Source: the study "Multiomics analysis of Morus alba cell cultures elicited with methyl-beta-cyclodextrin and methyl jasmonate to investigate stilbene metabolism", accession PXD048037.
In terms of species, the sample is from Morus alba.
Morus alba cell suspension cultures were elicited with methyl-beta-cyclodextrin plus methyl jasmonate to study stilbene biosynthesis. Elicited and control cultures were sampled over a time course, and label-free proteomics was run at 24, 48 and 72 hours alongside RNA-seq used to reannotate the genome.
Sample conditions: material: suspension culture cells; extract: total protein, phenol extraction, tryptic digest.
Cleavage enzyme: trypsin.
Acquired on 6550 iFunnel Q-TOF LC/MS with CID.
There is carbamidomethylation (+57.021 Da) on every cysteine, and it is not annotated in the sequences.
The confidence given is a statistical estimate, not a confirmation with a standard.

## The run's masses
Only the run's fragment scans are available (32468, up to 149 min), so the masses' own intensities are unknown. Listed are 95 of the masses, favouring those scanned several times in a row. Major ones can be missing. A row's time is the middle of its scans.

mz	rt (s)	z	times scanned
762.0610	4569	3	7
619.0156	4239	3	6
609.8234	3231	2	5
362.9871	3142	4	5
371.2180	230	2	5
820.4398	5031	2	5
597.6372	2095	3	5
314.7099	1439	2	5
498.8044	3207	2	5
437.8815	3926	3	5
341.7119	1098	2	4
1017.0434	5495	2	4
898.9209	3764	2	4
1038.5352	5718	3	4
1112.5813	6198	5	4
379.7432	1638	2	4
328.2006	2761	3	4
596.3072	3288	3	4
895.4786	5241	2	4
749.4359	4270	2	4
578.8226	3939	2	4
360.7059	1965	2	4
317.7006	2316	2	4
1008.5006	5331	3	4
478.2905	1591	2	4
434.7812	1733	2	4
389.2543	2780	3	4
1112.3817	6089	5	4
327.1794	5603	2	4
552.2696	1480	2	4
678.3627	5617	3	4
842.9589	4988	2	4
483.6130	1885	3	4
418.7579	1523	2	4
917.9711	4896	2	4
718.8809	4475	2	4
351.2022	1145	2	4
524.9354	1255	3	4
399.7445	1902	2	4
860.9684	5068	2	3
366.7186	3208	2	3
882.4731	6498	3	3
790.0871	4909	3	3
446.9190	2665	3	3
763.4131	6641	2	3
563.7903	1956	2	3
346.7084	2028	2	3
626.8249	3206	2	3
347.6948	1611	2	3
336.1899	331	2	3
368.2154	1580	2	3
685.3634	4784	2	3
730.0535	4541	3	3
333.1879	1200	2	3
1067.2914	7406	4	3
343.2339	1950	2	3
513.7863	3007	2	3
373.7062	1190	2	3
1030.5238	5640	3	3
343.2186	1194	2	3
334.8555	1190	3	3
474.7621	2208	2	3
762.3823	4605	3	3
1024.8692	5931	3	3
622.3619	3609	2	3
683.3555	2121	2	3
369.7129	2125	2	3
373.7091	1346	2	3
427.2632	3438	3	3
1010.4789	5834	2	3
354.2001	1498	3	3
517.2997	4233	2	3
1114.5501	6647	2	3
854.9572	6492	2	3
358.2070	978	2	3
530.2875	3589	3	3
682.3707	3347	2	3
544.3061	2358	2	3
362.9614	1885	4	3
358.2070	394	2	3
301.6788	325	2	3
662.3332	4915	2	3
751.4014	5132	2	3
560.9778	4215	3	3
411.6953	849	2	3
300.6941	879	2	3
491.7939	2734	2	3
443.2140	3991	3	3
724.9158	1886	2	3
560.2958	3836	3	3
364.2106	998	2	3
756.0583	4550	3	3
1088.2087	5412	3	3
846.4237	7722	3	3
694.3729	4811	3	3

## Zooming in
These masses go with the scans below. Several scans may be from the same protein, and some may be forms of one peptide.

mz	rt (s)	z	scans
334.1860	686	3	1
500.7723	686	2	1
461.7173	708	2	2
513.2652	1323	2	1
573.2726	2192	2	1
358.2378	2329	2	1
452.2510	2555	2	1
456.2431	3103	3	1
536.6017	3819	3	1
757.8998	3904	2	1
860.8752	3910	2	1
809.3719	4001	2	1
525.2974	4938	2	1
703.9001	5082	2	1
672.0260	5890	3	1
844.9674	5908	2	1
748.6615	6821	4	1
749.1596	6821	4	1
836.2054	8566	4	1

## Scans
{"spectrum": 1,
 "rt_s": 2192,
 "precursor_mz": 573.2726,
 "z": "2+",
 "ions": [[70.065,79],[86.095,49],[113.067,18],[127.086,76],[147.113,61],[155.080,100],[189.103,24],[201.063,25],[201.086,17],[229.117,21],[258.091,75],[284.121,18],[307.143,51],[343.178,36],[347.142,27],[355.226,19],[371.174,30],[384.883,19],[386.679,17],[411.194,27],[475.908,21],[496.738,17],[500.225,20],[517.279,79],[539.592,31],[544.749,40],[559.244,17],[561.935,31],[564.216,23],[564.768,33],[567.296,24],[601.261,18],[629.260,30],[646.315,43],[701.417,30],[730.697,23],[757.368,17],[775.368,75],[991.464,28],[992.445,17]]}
Top candidate: PCLEEPICK
Assignment confidence: 99%
Source protein: PLAT domain-containing protein (L484_003952, W9RJ27, Morus notabilis)
Labelled peaks: 147.113: y1 | 307.143: y2 | 517.279: y4 | 646.315: y5 | 775.368: y6 | 258.091: b2 | 371.174: b3 | 500.225: b4 | 629.260: b5 | 757.368: y6-H2O | 343.178: a3 | 601.261: a5 | 564.768: prec-NH3++ | 70.065: imm P | 86.095: imm L/I

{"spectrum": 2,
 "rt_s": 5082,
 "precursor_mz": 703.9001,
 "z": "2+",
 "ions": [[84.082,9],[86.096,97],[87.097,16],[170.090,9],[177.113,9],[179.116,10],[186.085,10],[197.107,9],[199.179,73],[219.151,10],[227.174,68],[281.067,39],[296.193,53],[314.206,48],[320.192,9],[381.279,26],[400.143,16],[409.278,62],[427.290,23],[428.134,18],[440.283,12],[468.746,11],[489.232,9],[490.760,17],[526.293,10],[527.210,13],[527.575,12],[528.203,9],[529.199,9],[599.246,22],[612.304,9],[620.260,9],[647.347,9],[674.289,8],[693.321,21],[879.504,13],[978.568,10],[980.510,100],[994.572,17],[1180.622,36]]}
Top candidate: LISIPYVEMTLK
Assignment confidence: 90%
Source protein: 3-phosphoshikimate 1-carboxyvinyltransferase (L484_025581, W9RXC5, Morus notabilis)
Labelled peaks: 980.510: y8 | 490.760: y8++ | 1180.622: y10 | 227.174: b2 | 314.206: b3 | 427.290: b4 | 296.193: b3-H2O | 409.278: b4-H2O | 199.179: a2 | 489.232: int PYVE | 86.096: imm L/I

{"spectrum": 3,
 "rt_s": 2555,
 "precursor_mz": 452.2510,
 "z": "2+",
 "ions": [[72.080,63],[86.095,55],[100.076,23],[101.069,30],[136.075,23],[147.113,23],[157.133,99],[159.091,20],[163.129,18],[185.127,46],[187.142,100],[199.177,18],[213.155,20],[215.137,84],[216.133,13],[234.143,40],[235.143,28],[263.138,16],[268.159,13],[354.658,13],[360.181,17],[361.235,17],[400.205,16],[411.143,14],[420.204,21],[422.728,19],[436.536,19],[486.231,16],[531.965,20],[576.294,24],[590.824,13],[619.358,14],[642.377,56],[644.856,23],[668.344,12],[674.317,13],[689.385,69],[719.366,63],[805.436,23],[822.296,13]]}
Top candidate: AIWLADSK
Assignment confidence: 60%
Source protein: Protein TolB (L484_023906, W9RDL6, Morus notabilis), if the peptide is right
Labelled peaks: 147.113: y1 | 234.143: y2 | 420.204: y4 | 719.366: y6 | 185.127: b2 | 216.133: y2-H2O | 157.133: a2 | 486.231: int WLAD | 86.095: imm L/I | 159.091: imm W

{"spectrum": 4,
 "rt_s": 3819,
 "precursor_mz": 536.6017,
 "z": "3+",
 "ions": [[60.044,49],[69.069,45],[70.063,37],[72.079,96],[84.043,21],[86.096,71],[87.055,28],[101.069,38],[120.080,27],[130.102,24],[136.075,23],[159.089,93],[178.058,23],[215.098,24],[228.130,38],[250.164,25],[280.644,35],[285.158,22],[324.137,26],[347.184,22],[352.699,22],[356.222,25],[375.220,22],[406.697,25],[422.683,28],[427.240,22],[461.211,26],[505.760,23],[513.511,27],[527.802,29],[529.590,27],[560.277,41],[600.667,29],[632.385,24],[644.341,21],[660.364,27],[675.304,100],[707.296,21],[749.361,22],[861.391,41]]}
Top candidate: IYVGNLSWDVDNGR
Assignment confidence: 90%
Source protein: 31 kDa ribonucleoprotein (L484_018949, W9RV57, Morus notabilis)
Labelled peaks: 461.211: y4 | 560.277: y5 | 280.644: y5++ | 675.304: y6 | 861.391: y7 | 660.364: b6 | 422.683: y7-NH3++ | 60.044: imm S | 72.079: imm V | 86.096: imm L/I | 87.055: imm N | 136.075: imm Y

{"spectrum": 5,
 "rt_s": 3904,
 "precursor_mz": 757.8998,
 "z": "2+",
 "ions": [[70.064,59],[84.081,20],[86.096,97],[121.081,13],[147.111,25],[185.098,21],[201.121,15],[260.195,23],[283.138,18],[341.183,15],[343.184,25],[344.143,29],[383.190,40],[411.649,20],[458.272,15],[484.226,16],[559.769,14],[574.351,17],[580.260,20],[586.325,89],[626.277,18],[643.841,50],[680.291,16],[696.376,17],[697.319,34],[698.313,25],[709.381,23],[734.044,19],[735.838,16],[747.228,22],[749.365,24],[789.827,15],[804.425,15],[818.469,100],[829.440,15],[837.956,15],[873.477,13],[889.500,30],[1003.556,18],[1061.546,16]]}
Top candidate: no confident match

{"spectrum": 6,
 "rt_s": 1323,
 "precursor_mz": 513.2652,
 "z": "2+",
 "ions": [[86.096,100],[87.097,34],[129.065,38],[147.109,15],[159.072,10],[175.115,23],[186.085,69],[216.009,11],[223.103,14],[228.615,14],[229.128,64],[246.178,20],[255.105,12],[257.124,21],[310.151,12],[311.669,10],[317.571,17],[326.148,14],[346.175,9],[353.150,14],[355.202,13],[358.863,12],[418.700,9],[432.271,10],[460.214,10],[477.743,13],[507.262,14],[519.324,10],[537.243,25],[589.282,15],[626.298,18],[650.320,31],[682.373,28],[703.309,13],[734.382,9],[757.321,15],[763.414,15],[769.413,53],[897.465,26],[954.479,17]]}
Top candidate: AGGASYSSVVK
Assignment confidence: 99%
Source protein: Uncharacterized protein (L484_017847, W9R0G1, Morus notabilis)
Labelled peaks: 147.109: y1 | 246.178: y2 | 432.271: y4 | 519.324: y5 | 682.373: y6 | 769.413: y7 | 897.465: y9 | 954.479: y10 | 477.743: y10++ | 129.065: b2 | 186.085: b3 | 257.124: b4 | 326.148: b5-H2O | 229.128: a4

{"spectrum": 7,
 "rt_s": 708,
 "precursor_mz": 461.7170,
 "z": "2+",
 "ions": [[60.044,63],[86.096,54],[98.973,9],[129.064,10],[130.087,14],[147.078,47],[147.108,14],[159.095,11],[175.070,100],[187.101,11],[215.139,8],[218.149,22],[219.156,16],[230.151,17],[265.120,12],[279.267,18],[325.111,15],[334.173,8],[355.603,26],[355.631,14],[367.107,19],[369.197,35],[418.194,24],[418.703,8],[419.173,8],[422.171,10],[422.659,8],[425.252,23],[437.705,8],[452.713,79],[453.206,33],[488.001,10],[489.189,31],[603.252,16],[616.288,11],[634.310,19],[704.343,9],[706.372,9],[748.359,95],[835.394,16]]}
Top candidate: SSGGEWTAK
Assignment confidence: 95%
Source protein: 60S acidic ribosomal protein P3-2 (L484_009210, W9SDZ4, Morus notabilis)
Labelled peaks: 218.149: y2 | 634.310: y5 | 748.359: y7 | 835.394: y8 | 418.194: y8++ | 175.070: b2 | 130.087: y1-NH3 | 60.044: a1 | 147.078: a2 | 452.713: prec-H2O++ | 453.206: prec-NH3++

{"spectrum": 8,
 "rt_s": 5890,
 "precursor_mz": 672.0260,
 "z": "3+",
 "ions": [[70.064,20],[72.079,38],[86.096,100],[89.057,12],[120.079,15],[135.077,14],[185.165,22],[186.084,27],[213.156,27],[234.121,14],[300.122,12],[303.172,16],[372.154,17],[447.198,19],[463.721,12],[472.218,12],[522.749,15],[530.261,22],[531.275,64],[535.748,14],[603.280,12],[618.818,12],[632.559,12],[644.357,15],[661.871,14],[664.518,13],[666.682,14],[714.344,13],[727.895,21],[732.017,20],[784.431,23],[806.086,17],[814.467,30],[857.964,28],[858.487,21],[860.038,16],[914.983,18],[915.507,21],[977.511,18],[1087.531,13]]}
Top candidate: not identified

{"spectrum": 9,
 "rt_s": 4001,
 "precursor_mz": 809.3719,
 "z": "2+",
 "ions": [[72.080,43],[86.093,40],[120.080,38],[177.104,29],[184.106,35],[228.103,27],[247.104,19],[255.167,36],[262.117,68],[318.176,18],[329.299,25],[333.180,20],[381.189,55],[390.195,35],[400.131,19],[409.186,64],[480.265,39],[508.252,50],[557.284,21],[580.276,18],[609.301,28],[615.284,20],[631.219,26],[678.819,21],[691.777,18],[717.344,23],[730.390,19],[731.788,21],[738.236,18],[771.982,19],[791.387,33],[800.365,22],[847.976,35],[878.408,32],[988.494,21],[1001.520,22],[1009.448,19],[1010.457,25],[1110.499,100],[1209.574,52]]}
Top candidate: GFGFVTMSTVEEADK
Assignment confidence: 90%
Source protein: 31 kDa ribonucleoprotein (L484_018949, W9RV57, Morus notabilis)
Labelled peaks: 333.180: y3 | 791.387: y7 | 878.408: y8 | 1009.448: y9 | 1110.499: y10 | 1209.574: y11 | 678.819: y12++ | 262.117: b3 | 409.186: b4 | 508.252: b5 | 609.301: b6 | 177.104: a2 | 381.189: a4 | 800.365: prec-H2O++ | 72.080: imm V | 120.080: imm F

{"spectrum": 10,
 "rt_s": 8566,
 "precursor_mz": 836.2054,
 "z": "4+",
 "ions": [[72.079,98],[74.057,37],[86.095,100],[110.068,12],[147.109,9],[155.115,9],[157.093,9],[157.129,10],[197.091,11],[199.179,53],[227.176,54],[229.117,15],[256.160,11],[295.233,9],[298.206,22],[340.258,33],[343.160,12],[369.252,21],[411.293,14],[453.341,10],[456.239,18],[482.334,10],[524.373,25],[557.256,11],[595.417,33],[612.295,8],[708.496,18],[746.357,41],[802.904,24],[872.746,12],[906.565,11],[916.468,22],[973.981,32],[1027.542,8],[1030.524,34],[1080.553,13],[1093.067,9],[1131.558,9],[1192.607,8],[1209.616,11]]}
Top candidate: ILLLAALSEGTTVLDNLLDSEDIHYMLGALK
Assignment confidence: 90%
Source protein: 3-phosphoshikimate 1-carboxyvinyltransferase (L484_025581, W9RXC5, Morus notabilis)
Labelled peaks: 746.357: y13++ | 802.904: y14++ | 916.468: y16++ | 973.981: y17++ | 1030.524: y18++ | 1209.616: y22++ | 227.176: b2 | 340.258: b3 | 453.341: b4 | 524.373: b5 | 595.417: b6 | 708.496: b7 | 906.565: b9-H2O | 199.179: a2 | 229.117: int LD | 343.160: int LDN | 369.252: int LLAA | 411.293: int LLLA | 72.079: imm V | 86.095: imm L/I

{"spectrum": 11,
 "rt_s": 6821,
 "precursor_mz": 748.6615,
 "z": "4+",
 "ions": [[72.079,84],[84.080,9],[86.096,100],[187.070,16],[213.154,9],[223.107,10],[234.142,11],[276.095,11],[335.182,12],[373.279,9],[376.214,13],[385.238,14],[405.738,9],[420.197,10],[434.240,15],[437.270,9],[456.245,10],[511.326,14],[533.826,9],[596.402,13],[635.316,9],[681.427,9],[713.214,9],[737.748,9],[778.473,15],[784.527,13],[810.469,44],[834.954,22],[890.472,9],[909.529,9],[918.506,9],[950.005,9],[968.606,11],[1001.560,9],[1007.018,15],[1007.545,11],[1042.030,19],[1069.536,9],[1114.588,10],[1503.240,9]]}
Top candidate: KPTAIIGEVADDLNLDLVVISMEAIHSK
Assignment confidence: 90%
Source protein: UspA domain-containing protein (L484_026631, W9SCL4, Morus notabilis)
Labelled peaks: 234.142: y2 | 1114.588: y10 | 834.954: y15++ | 1042.030: y19++ | 511.326: b5 | 681.427: b7 | 810.469: b8 | 405.738: b8++ | 909.529: b9 | 187.070: int GE | 456.245: int DLNL | 72.079: imm V | 84.080: imm K-NH3 | 86.096: imm L/I

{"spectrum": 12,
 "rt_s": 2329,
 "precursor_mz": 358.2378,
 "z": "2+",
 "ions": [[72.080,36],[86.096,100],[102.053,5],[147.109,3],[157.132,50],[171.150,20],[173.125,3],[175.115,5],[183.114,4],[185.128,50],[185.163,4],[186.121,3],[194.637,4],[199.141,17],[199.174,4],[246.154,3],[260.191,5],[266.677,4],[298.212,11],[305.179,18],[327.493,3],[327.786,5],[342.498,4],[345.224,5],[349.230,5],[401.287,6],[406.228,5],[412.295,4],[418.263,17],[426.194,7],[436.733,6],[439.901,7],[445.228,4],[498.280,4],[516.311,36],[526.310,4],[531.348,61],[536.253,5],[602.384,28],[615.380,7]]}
Top candidate: no confident match

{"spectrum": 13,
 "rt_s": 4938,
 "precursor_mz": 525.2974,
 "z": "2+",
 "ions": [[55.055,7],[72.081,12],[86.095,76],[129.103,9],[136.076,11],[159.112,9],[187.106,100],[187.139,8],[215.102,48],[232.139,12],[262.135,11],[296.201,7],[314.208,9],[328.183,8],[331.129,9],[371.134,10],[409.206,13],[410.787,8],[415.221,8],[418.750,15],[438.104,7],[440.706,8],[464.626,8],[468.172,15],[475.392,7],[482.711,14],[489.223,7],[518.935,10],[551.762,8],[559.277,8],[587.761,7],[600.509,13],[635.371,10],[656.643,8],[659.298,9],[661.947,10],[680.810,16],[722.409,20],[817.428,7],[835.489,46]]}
Top candidate: DVISLIFDK
Assignment confidence: 99%
Source protein: Eukaryotic initiation factor iso-4F subunit p82-34 (L484_013957, W9QV55, Morus notabilis)
Labelled peaks: 262.135: y2 | 409.206: y3 | 635.371: y5 | 722.409: y6 | 835.489: y7 | 215.102: b2 | 328.183: b3 | 415.221: b4 | 129.103: y1-H2O | 187.106: a2 | 314.208: int ISL | 72.081: imm V | 86.095: imm L/I

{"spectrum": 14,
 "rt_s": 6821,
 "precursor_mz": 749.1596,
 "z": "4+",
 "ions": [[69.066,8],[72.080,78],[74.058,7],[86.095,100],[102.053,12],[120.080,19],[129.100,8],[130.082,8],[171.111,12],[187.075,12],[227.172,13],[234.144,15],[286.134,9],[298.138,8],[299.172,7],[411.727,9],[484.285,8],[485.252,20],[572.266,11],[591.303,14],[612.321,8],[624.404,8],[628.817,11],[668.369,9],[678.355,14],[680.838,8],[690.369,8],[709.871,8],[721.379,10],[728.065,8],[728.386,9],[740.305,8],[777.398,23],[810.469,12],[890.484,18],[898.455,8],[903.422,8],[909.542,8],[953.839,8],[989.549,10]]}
Top candidate: KPTAIIGEVADDLNLDLVVISMEAIHSK isolated at M+2
Assignment confidence: 55%
Source protein: UspA domain-containing protein (L484_026631, W9SCL4, Morus notabilis), if the peptide is right
Labelled peaks: 234.144: y2 | 484.285: y4 | 721.379: y13++ | 624.404: b6 | 810.469: b8 | 909.542: b9 | 129.100: y1-H2O | 171.111: int IG | 227.172: int II | 72.080: imm V | 74.058: imm T | 86.095: imm L/I | 102.053: imm E

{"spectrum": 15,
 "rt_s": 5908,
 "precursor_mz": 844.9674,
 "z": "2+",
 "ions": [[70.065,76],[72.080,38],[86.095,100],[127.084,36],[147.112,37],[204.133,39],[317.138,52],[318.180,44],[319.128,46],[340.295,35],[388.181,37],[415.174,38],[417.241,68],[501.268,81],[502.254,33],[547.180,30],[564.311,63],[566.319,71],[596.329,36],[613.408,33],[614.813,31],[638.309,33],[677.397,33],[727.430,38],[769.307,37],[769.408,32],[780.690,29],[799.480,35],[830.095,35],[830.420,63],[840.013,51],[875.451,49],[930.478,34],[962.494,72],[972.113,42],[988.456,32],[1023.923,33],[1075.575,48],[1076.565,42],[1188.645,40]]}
Top candidate: TTNALLISLMNQLEK
Assignment confidence: 90%
Source protein: Vacuolar protein sorting-associated protein VTA1-like protein (L484_012446, W9R0Y5, Morus notabilis)
Labelled peaks: 147.112: y1 | 875.451: y7 | 962.494: y8 | 1075.575: y9 | 388.181: b4 | 501.268: b5 | 727.430: b7 | 596.329: b6-H2O | 86.095: imm L/I

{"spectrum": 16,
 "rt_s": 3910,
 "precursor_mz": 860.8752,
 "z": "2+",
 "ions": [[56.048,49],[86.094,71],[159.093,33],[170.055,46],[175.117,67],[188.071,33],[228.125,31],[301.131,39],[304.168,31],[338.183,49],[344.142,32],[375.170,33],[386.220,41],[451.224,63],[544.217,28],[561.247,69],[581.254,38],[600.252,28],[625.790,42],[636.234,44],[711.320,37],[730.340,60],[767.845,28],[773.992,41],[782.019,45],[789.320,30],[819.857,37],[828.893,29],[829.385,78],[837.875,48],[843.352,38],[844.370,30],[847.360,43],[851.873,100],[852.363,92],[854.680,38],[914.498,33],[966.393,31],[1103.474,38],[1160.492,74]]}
Top candidate: WGGLM[Oxidation]GPDYNYFER
Assignment confidence: 90%
Source protein: PLAT domain-containing protein (L484_003952, W9RJ27, Morus notabilis)
Labelled peaks: 175.117: y1 | 451.224: y3 | 1103.474: y8 | 1160.492: y9 | 767.845: y13++ | 301.131: b3 | 561.247: b5 | 711.320: y5-NH3 | 600.252: b6-H2O | 851.873: prec-H2O++ | 852.363: prec-NH3++ | 375.170: int GGLM[Oxidation] | 86.094: imm L/I | 159.093: imm W

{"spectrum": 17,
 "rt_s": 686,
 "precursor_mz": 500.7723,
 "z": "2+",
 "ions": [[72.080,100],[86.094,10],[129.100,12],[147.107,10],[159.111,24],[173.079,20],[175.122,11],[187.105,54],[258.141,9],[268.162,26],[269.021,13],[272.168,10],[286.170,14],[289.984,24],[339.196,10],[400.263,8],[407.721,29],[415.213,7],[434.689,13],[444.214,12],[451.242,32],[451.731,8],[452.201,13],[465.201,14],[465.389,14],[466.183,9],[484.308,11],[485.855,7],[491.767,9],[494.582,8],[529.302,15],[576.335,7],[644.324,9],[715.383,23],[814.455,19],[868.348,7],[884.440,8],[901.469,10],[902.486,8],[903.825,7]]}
Top candidate: VSVADEKPR
Assignment confidence: 90%
Source protein: 31 kDa ribonucleoprotein (L484_018949, W9RV57, Morus notabilis)
Labelled peaks: 175.122: y1 | 272.168: y2 | 400.263: y3 | 529.302: y4 | 644.324: y5 | 715.383: y6 | 814.455: y7 | 407.721: y7++ | 901.469: y8 | 451.242: y8++ | 187.105: b2 | 286.170: b3 | 884.440: y8-NH3 | 268.162: b3-H2O | 339.196: b4-H2O | 159.111: a2 | 491.767: prec-H2O++ | 258.141: int EK | 72.080: imm V

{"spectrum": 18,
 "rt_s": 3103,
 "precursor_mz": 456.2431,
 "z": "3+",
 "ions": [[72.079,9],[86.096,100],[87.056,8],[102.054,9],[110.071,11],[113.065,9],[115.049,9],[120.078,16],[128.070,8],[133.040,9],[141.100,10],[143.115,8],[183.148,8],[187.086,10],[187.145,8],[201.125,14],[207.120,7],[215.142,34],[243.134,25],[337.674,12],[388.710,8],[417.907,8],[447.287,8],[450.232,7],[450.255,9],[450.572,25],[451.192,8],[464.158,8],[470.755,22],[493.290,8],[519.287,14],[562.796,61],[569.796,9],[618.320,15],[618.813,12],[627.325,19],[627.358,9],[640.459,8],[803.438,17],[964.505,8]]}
Top candidate: LESPHPDVGLFR
Assignment confidence: 90%
Source protein: Protein TolB (L484_023906, W9RDL6, Morus notabilis)
Labelled peaks: 803.438: y7 | 470.755: y8++ | 519.287: y9++ | 562.796: y10++ | 627.325: y11++ | 243.134: b2 | 618.320: y11-H2O++ | 618.813: y11-NH3++ | 215.142: a2 | 450.232: prec-H2O+++ | 450.572: prec-NH3+++ | 451.192: int ESPH | 72.079: imm V | 86.096: imm L/I | 102.054: imm E | 110.071: imm H | 120.078: imm F

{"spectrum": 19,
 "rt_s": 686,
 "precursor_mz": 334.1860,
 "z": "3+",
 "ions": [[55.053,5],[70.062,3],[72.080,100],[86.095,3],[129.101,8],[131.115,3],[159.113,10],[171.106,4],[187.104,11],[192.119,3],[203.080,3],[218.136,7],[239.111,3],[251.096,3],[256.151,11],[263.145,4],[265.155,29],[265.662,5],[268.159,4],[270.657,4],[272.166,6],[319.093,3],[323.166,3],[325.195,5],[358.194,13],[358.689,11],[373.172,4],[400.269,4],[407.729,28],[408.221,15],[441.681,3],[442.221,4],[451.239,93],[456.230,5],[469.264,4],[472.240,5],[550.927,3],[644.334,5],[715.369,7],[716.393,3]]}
The same neutral mass as scan 17, in a different charge state and at about the same time. The peaks in common include scan 17's b2, y3, y5, y6, y7++ and y8++.
Top candidate: VSVADEKPR
Assignment confidence: 99%
Source protein: 31 kDa ribonucleoprotein (L484_018949, W9RV57, Morus notabilis)
Labelled peaks: 400.269: y3 | 265.155: y4++ | 644.334: y5 | 715.369: y6 | 358.194: y6++ | 407.729: y7++ | 451.239: y8++ | 187.104: b2 | 472.240: b5 | 256.151: y4-H2O++ | 159.113: a2 | 373.172: int DEK | 72.080: imm V

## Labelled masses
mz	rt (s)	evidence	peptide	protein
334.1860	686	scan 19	VSVADEKPR	31 kDa ribonucleoprotein (W9RV57)
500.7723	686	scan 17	VSVADEKPR	31 kDa ribonucleoprotein (W9RV57)
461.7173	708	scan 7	SSGGEWTAK	60S acidic ribosomal protein P3-2 (W9SDZ4)
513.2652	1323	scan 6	AGGASYSSVVK	Uncharacterized protein (W9R0G1)
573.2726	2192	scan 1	PCLEEPICK	PLAT domain-containing protein (W9RJ27)
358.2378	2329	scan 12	unknown	-
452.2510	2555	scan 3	AIWLADSK (uncertain)	Protein TolB (W9RDL6), if the peptide is right
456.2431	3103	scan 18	LESPHPDVGLFR	Protein TolB (W9RDL6)
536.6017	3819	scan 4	IYVGNLSWDVDNGR	31 kDa ribonucleoprotein (W9RV57)
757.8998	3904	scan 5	unknown	-
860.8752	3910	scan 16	WGGLM[Oxidation]GPDYNYFER	PLAT domain-containing protein (W9RJ27)
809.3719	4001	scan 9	GFGFVTMSTVEEADK	31 kDa ribonucleoprotein (W9RV57)
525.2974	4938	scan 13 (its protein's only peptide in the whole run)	DVISLIFDK	Eukaryotic initiation factor iso-4F subunit p82-34 (W9QV55) (rests on one peptide)
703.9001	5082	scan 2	LISIPYVEMTLK	3-phosphoshikimate 1-carboxyvinyltransferase (W9RXC5)
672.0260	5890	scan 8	unknown	-
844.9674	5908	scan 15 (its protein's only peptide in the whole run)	TTNALLISLMNQLEK	Vacuolar protein sorting-associated protein VTA1-like protein (W9R0Y5) (rests on one peptide)
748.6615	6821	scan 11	KPTAIIGEVADDLNLDLVVISMEAIHSK	UspA domain-containing protein (W9SCL4)
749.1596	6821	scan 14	KPTAIIGEVADDLNLDLVVISMEAIHSK isolated at M+2 (uncertain)	UspA domain-containing protein (W9SCL4), if the peptide is right
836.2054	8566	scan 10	ILLLAALSEGTTVLDNLLDSEDIHYMLGALK	3-phosphoshikimate 1-carboxyvinyltransferase (W9RXC5)

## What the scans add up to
- Scans 1 and 16: 2 peptides of PLAT domain-containing protein (L484_003952, W9RJ27, Morus notabilis). These scans cover residues 68-81 and 92-100 of its 190 residues.
- Scans 2 and 10: 2 peptides of 3-phosphoshikimate 1-carboxyvinyltransferase (L484_025581, W9RXC5, Morus notabilis). These scans cover residues 110-140 and 285-296 of its 525 residues.
- Scans 4, 9, 17 and 19: 3 peptides of 31 kDa ribonucleoprotein (L484_018949, W9RV57, Morus notabilis). These scans cover residues 183-197, 237-250 and 308-316 of its 319 residues.